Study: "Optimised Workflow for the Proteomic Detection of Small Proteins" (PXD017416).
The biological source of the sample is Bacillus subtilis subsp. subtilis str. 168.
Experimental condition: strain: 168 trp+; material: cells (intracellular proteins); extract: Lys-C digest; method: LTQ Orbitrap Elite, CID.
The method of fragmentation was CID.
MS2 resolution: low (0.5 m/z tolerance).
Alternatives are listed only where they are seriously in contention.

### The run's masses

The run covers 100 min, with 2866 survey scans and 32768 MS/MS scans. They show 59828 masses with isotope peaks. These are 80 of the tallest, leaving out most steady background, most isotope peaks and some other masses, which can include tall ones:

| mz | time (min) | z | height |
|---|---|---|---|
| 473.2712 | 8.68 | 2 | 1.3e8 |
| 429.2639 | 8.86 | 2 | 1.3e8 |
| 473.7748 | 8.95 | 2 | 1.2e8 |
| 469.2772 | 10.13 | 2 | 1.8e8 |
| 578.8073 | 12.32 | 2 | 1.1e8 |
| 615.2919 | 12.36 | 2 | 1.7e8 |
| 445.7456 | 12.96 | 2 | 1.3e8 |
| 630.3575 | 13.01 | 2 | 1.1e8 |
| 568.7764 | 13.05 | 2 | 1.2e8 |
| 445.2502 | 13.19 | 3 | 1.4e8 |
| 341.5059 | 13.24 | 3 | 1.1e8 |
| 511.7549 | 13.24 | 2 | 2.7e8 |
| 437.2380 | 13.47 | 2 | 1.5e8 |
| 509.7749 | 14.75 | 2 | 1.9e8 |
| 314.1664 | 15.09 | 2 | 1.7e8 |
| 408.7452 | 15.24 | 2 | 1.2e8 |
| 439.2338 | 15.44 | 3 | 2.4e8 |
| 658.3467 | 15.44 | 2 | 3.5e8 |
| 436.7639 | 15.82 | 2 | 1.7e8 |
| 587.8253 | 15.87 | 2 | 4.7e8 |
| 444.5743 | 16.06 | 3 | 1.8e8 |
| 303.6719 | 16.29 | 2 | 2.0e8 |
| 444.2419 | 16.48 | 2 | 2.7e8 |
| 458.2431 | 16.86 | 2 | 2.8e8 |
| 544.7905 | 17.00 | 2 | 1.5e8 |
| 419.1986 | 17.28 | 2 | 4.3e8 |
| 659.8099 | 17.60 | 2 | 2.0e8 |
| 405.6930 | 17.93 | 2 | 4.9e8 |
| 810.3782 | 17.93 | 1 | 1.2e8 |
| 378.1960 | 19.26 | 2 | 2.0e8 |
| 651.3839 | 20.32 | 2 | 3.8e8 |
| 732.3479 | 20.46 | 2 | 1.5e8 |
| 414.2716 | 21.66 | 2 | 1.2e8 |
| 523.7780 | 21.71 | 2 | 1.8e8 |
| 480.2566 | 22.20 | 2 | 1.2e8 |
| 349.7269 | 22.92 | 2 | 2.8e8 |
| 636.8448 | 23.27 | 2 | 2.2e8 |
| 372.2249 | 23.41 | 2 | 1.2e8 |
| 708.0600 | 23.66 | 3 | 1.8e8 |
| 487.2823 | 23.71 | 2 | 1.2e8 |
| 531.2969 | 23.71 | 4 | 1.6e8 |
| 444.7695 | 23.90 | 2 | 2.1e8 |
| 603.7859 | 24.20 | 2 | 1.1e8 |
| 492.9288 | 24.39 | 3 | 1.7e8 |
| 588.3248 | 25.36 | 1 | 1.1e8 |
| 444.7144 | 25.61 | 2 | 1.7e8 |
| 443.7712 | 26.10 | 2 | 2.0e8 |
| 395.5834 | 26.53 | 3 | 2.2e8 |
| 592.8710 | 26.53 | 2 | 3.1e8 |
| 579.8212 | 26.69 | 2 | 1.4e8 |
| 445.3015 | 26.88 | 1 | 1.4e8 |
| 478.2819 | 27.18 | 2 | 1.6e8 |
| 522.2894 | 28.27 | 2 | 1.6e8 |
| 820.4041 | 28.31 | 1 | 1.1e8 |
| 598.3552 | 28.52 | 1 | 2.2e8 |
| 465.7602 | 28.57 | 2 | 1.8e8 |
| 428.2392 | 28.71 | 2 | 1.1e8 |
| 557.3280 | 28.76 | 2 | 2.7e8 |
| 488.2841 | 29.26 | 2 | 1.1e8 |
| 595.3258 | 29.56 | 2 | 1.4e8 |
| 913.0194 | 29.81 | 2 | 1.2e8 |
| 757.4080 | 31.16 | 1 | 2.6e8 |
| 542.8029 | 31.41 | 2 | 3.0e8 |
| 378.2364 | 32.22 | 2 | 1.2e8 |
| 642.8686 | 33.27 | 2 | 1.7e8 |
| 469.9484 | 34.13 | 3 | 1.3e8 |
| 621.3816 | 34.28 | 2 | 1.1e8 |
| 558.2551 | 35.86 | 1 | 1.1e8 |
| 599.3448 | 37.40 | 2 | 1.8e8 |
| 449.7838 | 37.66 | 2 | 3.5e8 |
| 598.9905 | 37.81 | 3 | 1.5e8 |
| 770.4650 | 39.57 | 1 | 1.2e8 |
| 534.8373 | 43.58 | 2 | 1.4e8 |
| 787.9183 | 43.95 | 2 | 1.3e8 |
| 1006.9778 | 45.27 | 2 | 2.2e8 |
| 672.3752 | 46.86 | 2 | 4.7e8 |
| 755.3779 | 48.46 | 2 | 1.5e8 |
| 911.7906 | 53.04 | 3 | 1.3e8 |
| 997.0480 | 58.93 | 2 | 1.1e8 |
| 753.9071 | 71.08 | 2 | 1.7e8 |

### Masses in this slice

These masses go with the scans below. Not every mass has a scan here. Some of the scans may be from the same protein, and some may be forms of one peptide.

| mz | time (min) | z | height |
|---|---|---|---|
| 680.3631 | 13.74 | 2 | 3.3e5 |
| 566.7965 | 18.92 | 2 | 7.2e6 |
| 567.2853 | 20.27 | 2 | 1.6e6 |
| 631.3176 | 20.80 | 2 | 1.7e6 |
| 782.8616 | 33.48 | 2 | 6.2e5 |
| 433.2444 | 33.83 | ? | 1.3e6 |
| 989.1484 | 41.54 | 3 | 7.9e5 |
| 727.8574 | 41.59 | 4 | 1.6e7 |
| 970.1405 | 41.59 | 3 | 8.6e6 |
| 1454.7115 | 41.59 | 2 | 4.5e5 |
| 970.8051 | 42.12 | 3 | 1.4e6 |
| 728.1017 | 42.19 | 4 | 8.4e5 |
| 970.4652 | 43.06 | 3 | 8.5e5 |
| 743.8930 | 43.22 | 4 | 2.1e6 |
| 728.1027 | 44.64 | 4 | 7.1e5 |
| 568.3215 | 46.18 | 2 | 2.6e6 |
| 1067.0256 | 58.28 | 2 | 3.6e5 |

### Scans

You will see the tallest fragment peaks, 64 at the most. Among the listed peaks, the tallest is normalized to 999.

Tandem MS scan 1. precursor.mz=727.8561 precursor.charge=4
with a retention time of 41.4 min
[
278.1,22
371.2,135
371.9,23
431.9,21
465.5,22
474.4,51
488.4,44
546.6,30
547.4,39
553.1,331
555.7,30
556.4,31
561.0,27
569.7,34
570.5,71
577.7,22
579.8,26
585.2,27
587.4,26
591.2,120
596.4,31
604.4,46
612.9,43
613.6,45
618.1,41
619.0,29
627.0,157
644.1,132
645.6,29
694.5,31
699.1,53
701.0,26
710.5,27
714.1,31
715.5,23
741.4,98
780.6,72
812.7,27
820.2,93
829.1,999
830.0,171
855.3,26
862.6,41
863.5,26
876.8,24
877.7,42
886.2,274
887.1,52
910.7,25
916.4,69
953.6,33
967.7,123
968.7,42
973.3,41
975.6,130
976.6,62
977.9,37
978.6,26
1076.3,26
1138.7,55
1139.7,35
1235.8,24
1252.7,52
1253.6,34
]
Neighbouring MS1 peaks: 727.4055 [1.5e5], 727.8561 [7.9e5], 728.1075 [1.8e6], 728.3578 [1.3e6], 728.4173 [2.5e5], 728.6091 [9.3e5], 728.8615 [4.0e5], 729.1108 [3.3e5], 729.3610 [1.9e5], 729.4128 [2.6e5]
Putative IDs:
1. VARFIC(cam)DIYNPDGTPFEGDPRNNLK (prob. 90%)
From: Glutamine synthetase (glnA, P12425)
Identified fragments: [(741.4, "y(6)"), (371.2, "y(6)++"), (644.1, "y(11)++"), (694.5, "y(12)++"), (780.6, "y(14)++"), (829.1, "y(15)++"), (553.1, "y(15)+++"), (886.2, "y(16)++"), (591.2, "y(16)+++"), (967.7, "y(17)++"), (474.4, "b(4)"), (587.4, "b(5)"), (862.6, "b(7)"), (975.6, "b(8)"), (1138.7, "b(9)"), (1252.7, "b(10)"), (627.0, "b(10)++"), (820.2, "y(15)-H2O++"), (863.5, "b(7) isotope"), (976.6, "b(8) isotope"), (1139.7, "b(9) isotope"), (1253.6, "b(10) isotope")]

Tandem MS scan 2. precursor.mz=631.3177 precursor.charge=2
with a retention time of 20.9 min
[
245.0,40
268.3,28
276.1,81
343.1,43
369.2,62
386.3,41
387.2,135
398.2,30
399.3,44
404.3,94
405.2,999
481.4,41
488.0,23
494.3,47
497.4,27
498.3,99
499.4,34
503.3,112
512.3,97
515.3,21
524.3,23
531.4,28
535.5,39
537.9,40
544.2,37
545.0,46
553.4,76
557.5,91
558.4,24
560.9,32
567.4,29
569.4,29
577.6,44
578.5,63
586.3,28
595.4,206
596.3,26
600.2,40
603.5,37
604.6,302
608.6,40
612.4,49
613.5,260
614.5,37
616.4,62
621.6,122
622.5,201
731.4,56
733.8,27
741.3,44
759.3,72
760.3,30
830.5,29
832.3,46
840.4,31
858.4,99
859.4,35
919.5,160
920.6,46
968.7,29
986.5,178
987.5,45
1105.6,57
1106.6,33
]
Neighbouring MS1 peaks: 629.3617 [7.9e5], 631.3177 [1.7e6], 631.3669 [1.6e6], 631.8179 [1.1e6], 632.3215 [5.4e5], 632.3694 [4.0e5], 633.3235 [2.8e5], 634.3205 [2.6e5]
Putative IDs:
1. GVGESTDIVQKE (prob. 99%)
From: Histidine--tRNA ligase (hisS, O32039)
Identified fragments: [(276.1, "y(2)"), (404.3, "y(3)"), (503.3, "y(4)"), (616.4, "y(5)"), (919.5, "y(8)"), (1105.6, "y(10)"), (343.1, "b(4)"), (531.4, "b(6)"), (759.3, "b(8)"), (858.4, "b(9)"), (986.5, "b(10)"), (386.3, "y(3)-H2O"), (387.2, "y(3)-NH3"), (741.3, "b(8)-H2O"), (840.4, "b(9)-H2O"), (622.5, "prec-H2O++"), (760.3, "b(8) isotope"), (859.4, "b(9) isotope"), (920.6, "y(8) isotope"), (987.5, "b(10) isotope"), (1106.6, "y(10) isotope")]

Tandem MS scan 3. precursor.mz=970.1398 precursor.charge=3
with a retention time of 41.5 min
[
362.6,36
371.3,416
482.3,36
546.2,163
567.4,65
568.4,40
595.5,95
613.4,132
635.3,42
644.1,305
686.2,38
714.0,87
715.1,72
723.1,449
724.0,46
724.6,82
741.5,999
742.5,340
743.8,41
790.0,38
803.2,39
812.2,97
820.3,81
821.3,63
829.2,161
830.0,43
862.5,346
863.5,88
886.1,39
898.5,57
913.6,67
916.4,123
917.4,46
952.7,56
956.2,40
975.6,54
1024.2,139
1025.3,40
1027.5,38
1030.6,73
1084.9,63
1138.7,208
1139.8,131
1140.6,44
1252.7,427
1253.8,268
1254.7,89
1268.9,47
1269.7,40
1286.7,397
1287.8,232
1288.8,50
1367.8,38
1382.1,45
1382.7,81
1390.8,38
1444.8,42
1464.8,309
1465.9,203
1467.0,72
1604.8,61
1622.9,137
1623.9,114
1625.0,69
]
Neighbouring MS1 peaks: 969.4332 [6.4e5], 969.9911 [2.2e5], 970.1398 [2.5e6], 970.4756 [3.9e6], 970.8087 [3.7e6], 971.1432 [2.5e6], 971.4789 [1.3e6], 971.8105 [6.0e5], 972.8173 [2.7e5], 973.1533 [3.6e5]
The same neutral mass as scan 1, at another charge and at about the same time. Recurring here: that scan's b(8), b(9), b(10), y(6), y(6)++, y(11)++, y(15)++ and y(16)++.
Putative IDs:
1. VARFIC(cam)DIYNPDGTPFEGDPRNNLK (prob. 90%)
From: Glutamine synthetase (glnA, P12425)
Identified fragments: [(741.5, "y(6)"), (371.3, "y(6)++"), (913.6, "y(8)"), (595.5, "y(10)++"), (1286.7, "y(11)"), (644.1, "y(11)++"), (1444.8, "y(13)"), (723.1, "y(13)++"), (829.2, "y(15)++"), (886.1, "y(16)++"), (1024.2, "y(18)++"), (862.5, "b(7)"), (975.6, "b(8)"), (1138.7, "b(9)"), (1252.7, "b(10)"), (1464.8, "b(12)"), (1622.9, "b(14)"), (812.2, "b(14)++"), (714.0, "y(13)-H2O++"), (1604.8, "b(14)-H2O"), (742.5, "y(6) isotope"), (863.5, "b(7) isotope"), (1139.8, "b(9) isotope"), (1253.8, "b(10) isotope"), (1287.8, "y(11) isotope"), (1465.9, "b(12) isotope"), (1623.9, "b(14) isotope")]

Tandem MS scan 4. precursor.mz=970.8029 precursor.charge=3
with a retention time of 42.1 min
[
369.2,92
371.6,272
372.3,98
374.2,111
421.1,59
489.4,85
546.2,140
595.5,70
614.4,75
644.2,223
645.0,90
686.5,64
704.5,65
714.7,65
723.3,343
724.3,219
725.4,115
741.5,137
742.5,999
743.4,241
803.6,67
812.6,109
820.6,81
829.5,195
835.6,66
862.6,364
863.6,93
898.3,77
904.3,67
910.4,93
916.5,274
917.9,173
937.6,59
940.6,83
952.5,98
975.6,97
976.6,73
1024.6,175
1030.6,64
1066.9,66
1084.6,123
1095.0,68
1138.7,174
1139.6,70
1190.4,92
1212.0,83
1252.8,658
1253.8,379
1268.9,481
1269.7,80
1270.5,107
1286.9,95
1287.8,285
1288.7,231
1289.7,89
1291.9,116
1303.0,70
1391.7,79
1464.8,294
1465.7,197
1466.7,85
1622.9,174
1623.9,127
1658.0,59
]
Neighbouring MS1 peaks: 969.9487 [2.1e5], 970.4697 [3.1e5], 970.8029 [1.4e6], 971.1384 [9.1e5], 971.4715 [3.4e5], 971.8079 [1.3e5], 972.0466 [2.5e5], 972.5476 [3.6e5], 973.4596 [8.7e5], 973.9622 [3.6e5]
Putative IDs:
1. VARFIC(cam)DIYNPDGTPFEGDPRN(deam)NLK selected as M+1 (prob. 90%)
From: Glutamine synthetase (glnA, P12425)
Identified fragments: [(489.4, "y(4)"), (742.5, "y(6)"), (1287.8, "y(11)"), (723.3, "y(13)++"), (1658.0, "y(15)"), (829.5, "y(15)++"), (1024.6, "y(18)++"), (937.6, "y(24)+++"), (862.6, "b(7)"), (975.6, "b(8)"), (1138.7, "b(9)"), (1252.8, "b(10)"), (1464.8, "b(12)"), (1622.9, "b(14)"), (1084.6, "b(19)++"), (1268.9, "b(22)++"), (714.7, "y(13)-H2O++"), (820.6, "y(15)-H2O++"), (743.4, "y(6) isotope"), (863.6, "b(7) isotope"), (976.6, "b(8) isotope"), (1139.6, "b(9) isotope"), (1253.8, "b(10) isotope"), (1288.7, "y(11) isotope"), (1465.7, "b(12) isotope"), (1623.9, "b(14) isotope")]

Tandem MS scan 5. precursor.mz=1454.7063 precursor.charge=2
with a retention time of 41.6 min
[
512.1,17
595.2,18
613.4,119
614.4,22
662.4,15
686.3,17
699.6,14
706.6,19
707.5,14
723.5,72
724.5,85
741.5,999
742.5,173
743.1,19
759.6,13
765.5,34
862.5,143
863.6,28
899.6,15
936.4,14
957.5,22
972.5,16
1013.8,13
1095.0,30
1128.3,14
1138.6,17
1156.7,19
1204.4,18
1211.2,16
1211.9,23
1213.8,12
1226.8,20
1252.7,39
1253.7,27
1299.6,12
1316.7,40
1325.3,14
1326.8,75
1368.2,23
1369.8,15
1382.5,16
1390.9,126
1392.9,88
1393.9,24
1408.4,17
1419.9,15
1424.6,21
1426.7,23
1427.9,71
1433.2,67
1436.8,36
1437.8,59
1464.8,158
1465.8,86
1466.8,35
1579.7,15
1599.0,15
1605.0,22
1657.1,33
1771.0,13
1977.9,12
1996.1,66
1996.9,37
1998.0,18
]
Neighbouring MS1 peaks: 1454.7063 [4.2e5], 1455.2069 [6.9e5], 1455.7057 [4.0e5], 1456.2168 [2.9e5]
The same neutral mass as scan 3, at another charge and at about the same time. The peaks in common include scan 3's b(7), b(10), b(12) and y(6).
Putative IDs:
1. VARFIC(cam)DIYNPDGTPFEGDPRNNLK (prob. 90%)
From: Glutamine synthetase (glnA, P12425)
Identified fragments: [(741.5, "y(6)"), (862.5, "b(7)"), (1252.7, "b(10)"), (1464.8, "b(12)"), (1996.1, "b(17)"), (723.5, "y(6)-H2O"), (724.5, "y(6)-NH3"), (1426.7, "y(13)-H2O"), (1427.9, "y(13)-NH3"), (957.5, "b(8)-H2O"), (1605.0, "b(14)-H2O"), (1436.8, "a(12)"), (742.5, "y(6) isotope"), (863.6, "b(7) isotope"), (1253.7, "b(10) isotope"), (1465.8, "b(12) isotope"), (1996.9, "b(17) isotope")]

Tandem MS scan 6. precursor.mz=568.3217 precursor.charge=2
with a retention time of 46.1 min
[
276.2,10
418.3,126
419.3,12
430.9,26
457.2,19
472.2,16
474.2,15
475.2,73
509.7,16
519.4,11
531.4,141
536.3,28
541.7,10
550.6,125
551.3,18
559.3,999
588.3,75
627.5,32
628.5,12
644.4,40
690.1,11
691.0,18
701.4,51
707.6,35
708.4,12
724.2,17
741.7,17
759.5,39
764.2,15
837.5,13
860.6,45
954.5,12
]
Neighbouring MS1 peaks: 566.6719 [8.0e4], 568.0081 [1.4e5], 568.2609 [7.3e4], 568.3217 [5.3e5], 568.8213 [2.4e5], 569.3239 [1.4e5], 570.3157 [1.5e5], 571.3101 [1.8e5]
Putative IDs:
1. QFTDILGTIK (prob. 99%)
From: Glutamine synthetase (glnA, P12425)
Identified fragments: [(418.3, "y(4)"), (531.4, "y(5)"), (644.4, "y(6)"), (759.5, "y(7)"), (860.6, "y(8)"), (430.9, "y(8)++"), (627.5, "y(6)-NH3"), (475.2, "b(4)-NH3"), (588.3, "b(5)-NH3"), (701.4, "b(6)-NH3"), (559.3, "prec-H2O++"), (419.3, "y(4) isotope"), (628.5, "y(6)-NH3 isotope")]

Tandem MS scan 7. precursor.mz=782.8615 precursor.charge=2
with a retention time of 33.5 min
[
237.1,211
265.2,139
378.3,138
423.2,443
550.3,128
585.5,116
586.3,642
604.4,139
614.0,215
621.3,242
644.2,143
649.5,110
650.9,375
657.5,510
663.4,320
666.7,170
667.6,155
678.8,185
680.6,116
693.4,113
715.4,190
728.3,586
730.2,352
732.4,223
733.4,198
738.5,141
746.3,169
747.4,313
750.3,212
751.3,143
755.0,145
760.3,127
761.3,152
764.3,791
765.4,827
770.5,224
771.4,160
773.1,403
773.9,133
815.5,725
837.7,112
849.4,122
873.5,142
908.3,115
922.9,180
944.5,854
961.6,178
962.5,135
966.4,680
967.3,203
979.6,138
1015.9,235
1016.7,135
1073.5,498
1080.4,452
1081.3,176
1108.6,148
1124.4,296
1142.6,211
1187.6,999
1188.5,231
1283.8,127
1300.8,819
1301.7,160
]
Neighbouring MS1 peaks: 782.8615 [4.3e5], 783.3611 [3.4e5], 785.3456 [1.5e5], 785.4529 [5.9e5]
Putative IDs:
1. TYLNEESAAYFEK (prob. 99%)
From: Histidine--tRNA ligase (hisS, O32039)
Identified fragments: [(423.2, "y(3)"), (586.3, "y(4)"), (657.5, "y(5)"), (728.3, "y(6)"), (815.5, "y(7)"), (944.5, "y(8)"), (1073.5, "y(9)"), (1187.6, "y(10)"), (1300.8, "y(11)"), (650.9, "y(11)++"), (265.2, "b(2)"), (378.3, "b(3)"), (621.3, "b(5)"), (750.3, "b(6)"), (908.3, "b(8)"), (979.6, "b(9)"), (1142.6, "b(10)"), (604.4, "b(5)-NH3"), (961.6, "b(9)-H2O"), (1124.4, "b(10)-H2O"), (237.1, "a(2)"), (732.4, "b(6)-H2O or y(12)++"), (962.5, "b(9)-H2O isotope"), (1188.5, "y(10) isotope"), (1301.7, "y(11) isotope")]

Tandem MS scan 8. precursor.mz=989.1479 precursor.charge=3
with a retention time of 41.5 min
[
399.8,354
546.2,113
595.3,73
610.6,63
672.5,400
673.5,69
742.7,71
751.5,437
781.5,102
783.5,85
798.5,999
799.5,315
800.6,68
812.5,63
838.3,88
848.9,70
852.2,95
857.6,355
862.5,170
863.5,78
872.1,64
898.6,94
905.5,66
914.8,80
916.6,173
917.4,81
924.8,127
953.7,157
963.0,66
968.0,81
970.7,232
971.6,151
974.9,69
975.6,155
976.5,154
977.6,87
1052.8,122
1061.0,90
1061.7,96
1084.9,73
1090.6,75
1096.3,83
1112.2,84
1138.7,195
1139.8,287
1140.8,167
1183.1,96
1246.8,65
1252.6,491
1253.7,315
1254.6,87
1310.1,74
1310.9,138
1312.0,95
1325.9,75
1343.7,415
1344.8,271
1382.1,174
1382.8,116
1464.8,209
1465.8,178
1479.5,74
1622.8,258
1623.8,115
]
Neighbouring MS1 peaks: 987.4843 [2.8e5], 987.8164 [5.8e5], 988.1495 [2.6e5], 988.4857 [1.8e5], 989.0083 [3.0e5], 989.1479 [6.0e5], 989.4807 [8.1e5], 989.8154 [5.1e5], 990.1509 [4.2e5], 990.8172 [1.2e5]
Putative IDs: not identified

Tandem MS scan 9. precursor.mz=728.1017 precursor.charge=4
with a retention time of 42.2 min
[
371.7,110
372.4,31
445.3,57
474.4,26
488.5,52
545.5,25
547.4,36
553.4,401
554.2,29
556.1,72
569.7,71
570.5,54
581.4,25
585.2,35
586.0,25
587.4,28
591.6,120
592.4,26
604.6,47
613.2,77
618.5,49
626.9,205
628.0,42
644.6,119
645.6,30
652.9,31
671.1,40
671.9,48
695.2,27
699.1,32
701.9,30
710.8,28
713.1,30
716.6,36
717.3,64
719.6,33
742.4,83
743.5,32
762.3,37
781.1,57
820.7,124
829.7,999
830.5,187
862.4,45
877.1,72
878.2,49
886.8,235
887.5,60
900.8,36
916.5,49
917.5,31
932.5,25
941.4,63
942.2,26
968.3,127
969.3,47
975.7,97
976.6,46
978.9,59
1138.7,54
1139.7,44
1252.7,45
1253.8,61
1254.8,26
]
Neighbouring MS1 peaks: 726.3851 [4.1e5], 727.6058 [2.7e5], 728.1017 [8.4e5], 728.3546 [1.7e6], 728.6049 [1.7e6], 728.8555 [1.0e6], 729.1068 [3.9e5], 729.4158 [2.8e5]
Putative IDs:
1. VARFIC(cam)DIYNPDGTPFEGDPRN(deam)NLK (prob. 45%)
2. VARFIC(cam)DIYNPDGTPFEGDPRNN(deam)LK (prob. 40%)
3. anything else (prob. 15%)
From: Glutamine synthetase (glnA, P12425)
Identified fragments under the best match: [(742.4, "y(6)"), (371.7, "y(6)++"), (644.6, "y(11)++"), (781.1, "y(14)++"), (829.7, "y(15)++"), (553.4, "y(15)+++"), (886.8, "y(16)++"), (591.6, "y(16)+++"), (968.3, "y(17)++"), (474.4, "b(4)"), (587.4, "b(5)"), (862.4, "b(7)"), (975.7, "b(8)"), (1138.7, "b(9)"), (1252.7, "b(10)"), (626.9, "b(10)++"), (820.7, "y(15)-H2O++"), (743.5, "y(6) isotope"), (976.6, "b(8) isotope"), (1139.7, "b(9) isotope")]

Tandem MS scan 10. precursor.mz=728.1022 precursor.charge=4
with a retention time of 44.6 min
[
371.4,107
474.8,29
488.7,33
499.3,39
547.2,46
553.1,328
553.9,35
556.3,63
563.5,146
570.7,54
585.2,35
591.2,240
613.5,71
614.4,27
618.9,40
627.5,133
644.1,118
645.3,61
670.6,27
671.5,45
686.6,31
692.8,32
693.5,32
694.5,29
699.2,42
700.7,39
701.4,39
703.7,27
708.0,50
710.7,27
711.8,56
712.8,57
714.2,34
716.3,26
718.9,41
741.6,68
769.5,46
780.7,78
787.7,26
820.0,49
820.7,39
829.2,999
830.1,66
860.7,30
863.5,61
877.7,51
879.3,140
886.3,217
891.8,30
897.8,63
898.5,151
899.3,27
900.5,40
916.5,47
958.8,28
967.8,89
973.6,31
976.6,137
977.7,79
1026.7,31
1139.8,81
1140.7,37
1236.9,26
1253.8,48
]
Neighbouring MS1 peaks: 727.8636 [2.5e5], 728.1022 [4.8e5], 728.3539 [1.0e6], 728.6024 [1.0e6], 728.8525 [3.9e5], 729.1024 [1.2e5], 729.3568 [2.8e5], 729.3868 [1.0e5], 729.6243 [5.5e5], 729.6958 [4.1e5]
Putative IDs:
1. VAR(cit)FIC(cam)DIYNPDGTPFEGDPRNNLK (prob. 25%)
2. VARFIC(cam)DIYN(deam)PDGTPFEGDPRNNLK (prob. 5%)
3. anything else (prob. 70%)
From: Glutamine synthetase (glnA, P12425), if the peptide is right
Identified fragments under the best match: [(741.6, "y(6)"), (371.4, "y(6)++"), (644.1, "y(11)++"), (780.7, "y(14)++"), (829.2, "y(15)++"), (553.1, "y(15)+++"), (886.3, "y(16)++"), (591.2, "y(16)+++"), (967.8, "y(17)++"), (863.5, "b(7)"), (976.6, "b(8)"), (1139.8, "b(9)"), (1253.8, "b(10)"), (627.5, "b(10)++ or y(5)-NH3"), (977.7, "b(8) isotope"), (1140.7, "b(9) isotope")]

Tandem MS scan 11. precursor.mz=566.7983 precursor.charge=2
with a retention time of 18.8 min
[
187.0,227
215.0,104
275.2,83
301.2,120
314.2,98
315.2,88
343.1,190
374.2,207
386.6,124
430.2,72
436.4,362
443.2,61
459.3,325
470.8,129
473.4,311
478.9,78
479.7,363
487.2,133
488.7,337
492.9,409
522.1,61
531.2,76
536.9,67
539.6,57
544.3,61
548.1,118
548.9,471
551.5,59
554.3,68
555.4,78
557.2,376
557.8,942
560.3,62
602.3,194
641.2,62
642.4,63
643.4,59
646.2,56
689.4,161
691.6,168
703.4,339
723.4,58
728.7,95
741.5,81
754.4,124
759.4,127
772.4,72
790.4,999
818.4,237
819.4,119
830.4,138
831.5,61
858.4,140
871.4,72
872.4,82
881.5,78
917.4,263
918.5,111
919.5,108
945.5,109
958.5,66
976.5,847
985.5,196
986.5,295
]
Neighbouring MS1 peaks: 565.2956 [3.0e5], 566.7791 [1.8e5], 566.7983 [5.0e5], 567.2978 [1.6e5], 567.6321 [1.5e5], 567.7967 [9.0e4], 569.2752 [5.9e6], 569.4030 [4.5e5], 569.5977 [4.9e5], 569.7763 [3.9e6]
Against scan 2, this peptide measures about 129.04 Da lighter. The peaks in common include that scan's b(4), b(6), b(8), b(9) and b(10). Moved by the same mass: scan 2's y(3) to 275.2 (y(2) here), y(4) to 374.2 (y(3) here), y(5) to 487.2 (y(4) here), y(8) to 790.4 (y(7) here), y(10) to 976.5 (y(9) here).
Putative IDs:
1. GVGESTDIVQK (prob. 99%)
From: Histidine--tRNA ligase (hisS, O32039)
Identified fragments: [(275.2, "y(2)"), (374.2, "y(3)"), (487.2, "y(4)"), (602.3, "y(5)"), (703.4, "y(6)"), (790.4, "y(7)"), (919.5, "y(8)"), (976.5, "y(9)"), (488.7, "y(9)++"), (343.1, "b(4)"), (430.2, "b(5)"), (531.2, "b(6)"), (646.2, "b(7)"), (759.4, "b(8)"), (858.4, "b(9)"), (986.5, "b(10)"), (772.4, "y(7)-H2O"), (830.4, "a(9)"), (557.8, "prec-H2O++")]

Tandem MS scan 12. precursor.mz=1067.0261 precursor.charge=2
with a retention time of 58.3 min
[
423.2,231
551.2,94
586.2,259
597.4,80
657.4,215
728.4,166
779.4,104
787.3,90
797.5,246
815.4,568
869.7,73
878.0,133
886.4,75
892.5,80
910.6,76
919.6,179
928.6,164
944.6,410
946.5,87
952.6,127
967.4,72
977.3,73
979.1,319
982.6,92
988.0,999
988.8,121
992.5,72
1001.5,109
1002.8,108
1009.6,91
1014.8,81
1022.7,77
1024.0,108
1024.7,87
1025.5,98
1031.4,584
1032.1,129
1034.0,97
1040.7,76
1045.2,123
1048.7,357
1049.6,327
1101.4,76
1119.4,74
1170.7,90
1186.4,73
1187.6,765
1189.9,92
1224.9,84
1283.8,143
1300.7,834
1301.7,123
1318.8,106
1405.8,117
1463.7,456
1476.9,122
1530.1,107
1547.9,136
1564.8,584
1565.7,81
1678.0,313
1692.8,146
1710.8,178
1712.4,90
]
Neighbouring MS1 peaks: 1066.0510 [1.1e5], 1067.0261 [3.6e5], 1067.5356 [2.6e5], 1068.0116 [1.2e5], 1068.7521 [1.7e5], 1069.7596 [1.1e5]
Compared with scan 7, this peptide measures about 568.33 Da heavier. The peaks in common include that scan's y(3), y(4), y(5), y(6), y(7), y(8), y(10) and y(11). Moved by the same mass: that scan's b(3) to 946.5 (b(9) here), b(6) to 1318.8 (b(12) here), b(8) to 1476.9 (b(14) here), b(9) to 1547.9 (b(15) here), b(10) to 1710.8 (b(16) here).
Putative IDs:
1. SAPSILTYLNEESAAYFEK (prob. 99%)
From: Histidine--tRNA ligase (hisS, O32039)
Identified fragments: [(423.2, "y(3)"), (586.2, "y(4)"), (657.4, "y(5)"), (728.4, "y(6)"), (815.4, "y(7)"), (944.6, "y(8)"), (1187.6, "y(10)"), (1300.7, "y(11)"), (1463.7, "y(12)"), (1564.8, "y(13)"), (1678.0, "y(14)"), (988.0, "y(17)++"), (946.5, "b(9)"), (1318.8, "b(12)"), (1405.8, "b(13)"), (1476.9, "b(14)"), (1547.9, "b(15)"), (1710.8, "b(16)"), (797.5, "y(7)-H2O"), (979.1, "y(17)-H2O++"), (928.6, "b(9)-H2O"), (1692.8, "b(16)-H2O"), (1565.7, "y(13) isotope")]

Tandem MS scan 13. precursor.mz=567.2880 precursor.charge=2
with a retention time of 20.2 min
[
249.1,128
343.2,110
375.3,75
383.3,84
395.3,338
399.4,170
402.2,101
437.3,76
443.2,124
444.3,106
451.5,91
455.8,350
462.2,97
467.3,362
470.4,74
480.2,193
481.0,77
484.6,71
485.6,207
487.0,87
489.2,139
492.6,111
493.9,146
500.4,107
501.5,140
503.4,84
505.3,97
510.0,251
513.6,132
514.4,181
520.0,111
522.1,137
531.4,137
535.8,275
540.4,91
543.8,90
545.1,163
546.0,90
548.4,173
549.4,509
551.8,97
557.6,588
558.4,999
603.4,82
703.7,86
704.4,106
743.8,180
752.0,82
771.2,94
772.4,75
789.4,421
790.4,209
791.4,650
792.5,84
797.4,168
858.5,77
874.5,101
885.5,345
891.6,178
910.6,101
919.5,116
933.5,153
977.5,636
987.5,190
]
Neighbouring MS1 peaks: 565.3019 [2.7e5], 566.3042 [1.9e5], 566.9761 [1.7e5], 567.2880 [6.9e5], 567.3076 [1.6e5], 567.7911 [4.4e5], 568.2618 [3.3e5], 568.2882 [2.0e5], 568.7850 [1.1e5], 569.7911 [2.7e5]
Against scan 11, this peptide measures about 0.98 Da heavier. Recurring here: scan 11's b(4), b(6), b(9) and y(9)++.
Putative IDs:
1. GVGESTDIVQ(deam)K (prob. 99%)
From: Histidine--tRNA ligase (hisS, O32039)
Identified fragments: [(375.3, "y(3)"), (603.4, "y(5)"), (704.4, "y(6)"), (791.4, "y(7)"), (977.5, "y(9)"), (489.2, "y(9)++"), (343.2, "b(4)"), (531.4, "b(6)"), (858.5, "b(9)"), (987.5, "b(10)"), (470.4, "y(4)-H2O"), (558.4, "prec-H2O++"), (792.5, "y(7) isotope")]

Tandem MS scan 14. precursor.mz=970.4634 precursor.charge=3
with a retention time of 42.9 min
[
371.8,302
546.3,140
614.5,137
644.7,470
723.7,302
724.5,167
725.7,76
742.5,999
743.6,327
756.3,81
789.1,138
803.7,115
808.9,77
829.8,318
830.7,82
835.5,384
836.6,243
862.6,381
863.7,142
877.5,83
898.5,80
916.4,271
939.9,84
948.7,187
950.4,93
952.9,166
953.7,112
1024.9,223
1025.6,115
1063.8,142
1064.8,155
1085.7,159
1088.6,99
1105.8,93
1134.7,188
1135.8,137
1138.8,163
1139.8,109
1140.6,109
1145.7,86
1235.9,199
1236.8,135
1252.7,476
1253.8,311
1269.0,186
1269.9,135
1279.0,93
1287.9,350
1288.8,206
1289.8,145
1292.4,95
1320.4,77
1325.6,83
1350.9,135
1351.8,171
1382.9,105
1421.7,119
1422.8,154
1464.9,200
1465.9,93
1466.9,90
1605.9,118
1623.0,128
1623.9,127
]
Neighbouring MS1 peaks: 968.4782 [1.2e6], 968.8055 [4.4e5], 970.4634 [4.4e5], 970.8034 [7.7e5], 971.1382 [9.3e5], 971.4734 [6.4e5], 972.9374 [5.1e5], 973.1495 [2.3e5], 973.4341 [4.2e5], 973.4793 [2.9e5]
Putative IDs:
1. VARFIC(cam)DIYNPDGTPFEGDPRN(deam)NLK (prob. 20%)
2. VARFIC(cam)DIYNPDGTPFEGDPRNN(deam)LK (prob. 20%)
3. anything else (prob. 60%)
From: Glutamine synthetase (glnA, P12425), if the peptide is right
Identified fragments under the best match: [(742.5, "y(6)"), (371.8, "y(6)++"), (1287.9, "y(11)"), (644.7, "y(11)++"), (723.7, "y(13)++"), (829.8, "y(15)++"), (1024.9, "y(18)++"), (1292.4, "y(22)++"), (862.6, "b(7)"), (1138.8, "b(9)"), (1252.7, "b(10)"), (1464.9, "b(12)"), (1623.0, "b(14)"), (1269.0, "b(22)++"), (1325.6, "b(23)++"), (743.6, "y(6) isotope"), (863.7, "b(7) isotope"), (1139.8, "b(9) isotope"), (1253.8, "b(10) isotope"), (1288.8, "y(11) isotope"), (1465.9, "b(12) isotope"), (1623.9, "b(14) isotope")]

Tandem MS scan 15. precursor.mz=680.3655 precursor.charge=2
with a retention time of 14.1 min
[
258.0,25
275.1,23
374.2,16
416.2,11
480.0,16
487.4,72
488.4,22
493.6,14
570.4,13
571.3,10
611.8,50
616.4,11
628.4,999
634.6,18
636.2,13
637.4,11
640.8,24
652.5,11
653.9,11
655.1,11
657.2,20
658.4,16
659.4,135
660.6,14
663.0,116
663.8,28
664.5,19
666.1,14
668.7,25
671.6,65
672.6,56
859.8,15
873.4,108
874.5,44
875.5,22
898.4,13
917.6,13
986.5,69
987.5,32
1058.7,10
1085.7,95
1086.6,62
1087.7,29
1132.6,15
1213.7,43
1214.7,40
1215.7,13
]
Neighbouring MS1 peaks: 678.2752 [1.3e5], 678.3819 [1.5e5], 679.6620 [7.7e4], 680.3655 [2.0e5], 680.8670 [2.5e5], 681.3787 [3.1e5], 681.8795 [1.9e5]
Relative to scan 11, this peptide measures about 227.13 Da heavier. Shared peaks include scan 11's y(2) and y(4). Shifted by that mass: scan 11's b(4) to 570.4 (b(6) here), b(7) to 873.4 (b(9) here), b(8) to 986.5 (b(10) here), b(9) to 1085.7 (b(11) here), b(10) to 1213.7 (b(12) here).
Putative IDs:
1. ARGVGESTDIVQK (prob. 99%)
From: Histidine--tRNA ligase (hisS, O32039)
Identified fragments: [(275.1, "y(2)"), (487.4, "y(4)"), (570.4, "b(6)"), (873.4, "b(9)"), (986.5, "b(10)"), (1085.7, "b(11)"), (1213.7, "b(12)"), (671.6, "prec-H2O++"), (488.4, "y(4) isotope"), (874.5, "b(9) isotope"), (987.5, "b(10) isotope"), (1086.6, "b(11) isotope"), (1214.7, "b(12) isotope")]

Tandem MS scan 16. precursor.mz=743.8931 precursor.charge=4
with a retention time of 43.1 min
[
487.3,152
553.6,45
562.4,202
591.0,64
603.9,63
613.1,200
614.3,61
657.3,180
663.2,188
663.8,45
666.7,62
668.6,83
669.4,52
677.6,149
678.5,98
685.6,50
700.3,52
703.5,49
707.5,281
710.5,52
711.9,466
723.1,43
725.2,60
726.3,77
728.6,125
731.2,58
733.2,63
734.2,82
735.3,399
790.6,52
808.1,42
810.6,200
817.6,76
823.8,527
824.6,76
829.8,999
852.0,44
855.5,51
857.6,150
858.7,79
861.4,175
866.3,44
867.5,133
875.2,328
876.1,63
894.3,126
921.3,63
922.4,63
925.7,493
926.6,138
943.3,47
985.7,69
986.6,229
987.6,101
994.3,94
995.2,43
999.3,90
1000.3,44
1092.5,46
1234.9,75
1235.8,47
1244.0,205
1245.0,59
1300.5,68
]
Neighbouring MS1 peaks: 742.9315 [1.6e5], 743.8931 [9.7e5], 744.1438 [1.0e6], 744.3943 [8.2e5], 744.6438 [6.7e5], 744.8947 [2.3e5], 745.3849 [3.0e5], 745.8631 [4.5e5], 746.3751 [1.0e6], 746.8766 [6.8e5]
Against scan 11, this peptide measures about 1839.96 Da heavier. The peaks in common include that scan's y(4), y(6) and y(7).
Putative IDs:
1. EIRTPIFEHTELFARGVGESTDIVQK (prob. 99%)
From: Histidine--tRNA ligase (hisS, O32039)
Identified fragments: [(487.3, "y(4)"), (703.5, "y(6)"), (790.6, "y(7)"), (810.6, "y(15)++"), (875.2, "y(16)++"), (925.7, "y(17)++"), (994.3, "y(18)++"), (663.2, "y(18)+++"), (710.5, "b(6)"), (857.6, "b(7)"), (986.6, "b(8)"), (613.1, "b(10)++"), (677.6, "b(11)++"), (734.2, "b(12)++"), (921.3, "b(15)++"), (999.3, "b(17)++"), (728.6, "b(19)+++"), (1244.0, "b(22)++"), (829.8, "b(22)+++"), (1300.5, "b(23)++"), (867.5, "b(23)+++"), (562.4, "b(9)++ or b(14)+++"), (858.7, "b(7) isotope"), (987.6, "b(8) isotope")]

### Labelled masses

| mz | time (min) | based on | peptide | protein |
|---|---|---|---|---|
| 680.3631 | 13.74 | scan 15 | ARGVGESTDIVQK | hisS |
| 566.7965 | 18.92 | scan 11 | GVGESTDIVQK | hisS |
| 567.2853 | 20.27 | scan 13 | GVGESTDIVQ(deam)K | hisS |
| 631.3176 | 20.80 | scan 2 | GVGESTDIVQKE | hisS |
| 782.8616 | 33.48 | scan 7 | TYLNEESAAYFEK | hisS |
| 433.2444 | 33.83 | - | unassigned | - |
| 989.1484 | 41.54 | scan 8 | unassigned | - |
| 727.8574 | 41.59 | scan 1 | VARFIC(cam)DIYNPDGTPFEGDPRNNLK | glnA |
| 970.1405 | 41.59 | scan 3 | VARFIC(cam)DIYNPDGTPFEGDPRNNLK | glnA |
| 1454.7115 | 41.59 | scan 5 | VARFIC(cam)DIYNPDGTPFEGDPRNNLK | glnA |
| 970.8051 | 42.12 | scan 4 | VARFIC(cam)DIYNPDGTPFEGDPRN(deam)NLK selected as M+1 | glnA |
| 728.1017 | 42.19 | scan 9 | VARFIC(cam)DIYNPDGTPFEGDPRN(deam)NLK (site uncertain) | glnA |
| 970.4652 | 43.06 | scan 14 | VARFIC(cam)DIYNPDGTPFEGDPRN(deam)NLK (only a guess) | glnA, if the peptide is right |
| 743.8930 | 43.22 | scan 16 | EIRTPIFEHTELFARGVGESTDIVQK | hisS |
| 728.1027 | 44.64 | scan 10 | VAR(cit)FIC(cam)DIYNPDGTPFEGDPRNNLK (only a guess) | glnA, if the peptide is right |
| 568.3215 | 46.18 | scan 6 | QFTDILGTIK | glnA |
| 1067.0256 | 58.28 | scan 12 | SAPSILTYLNEESAAYFEK | hisS |

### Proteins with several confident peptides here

- Scans 1, 3, 4, 5, 6 and 9: 2 peptides of Glutamine synthetase (glnA, P12425). These scans cover residues 24-33 and 89-113 of its 444 residues. Scans 10 and 14 may belong here too.
- Scans 2, 7, 11, 12, 13, 15 and 16: 6 peptides of Histidine--tRNA ligase (hisS, O32039). These scans cover residues 38-64 and 220-238 of its 424 residues.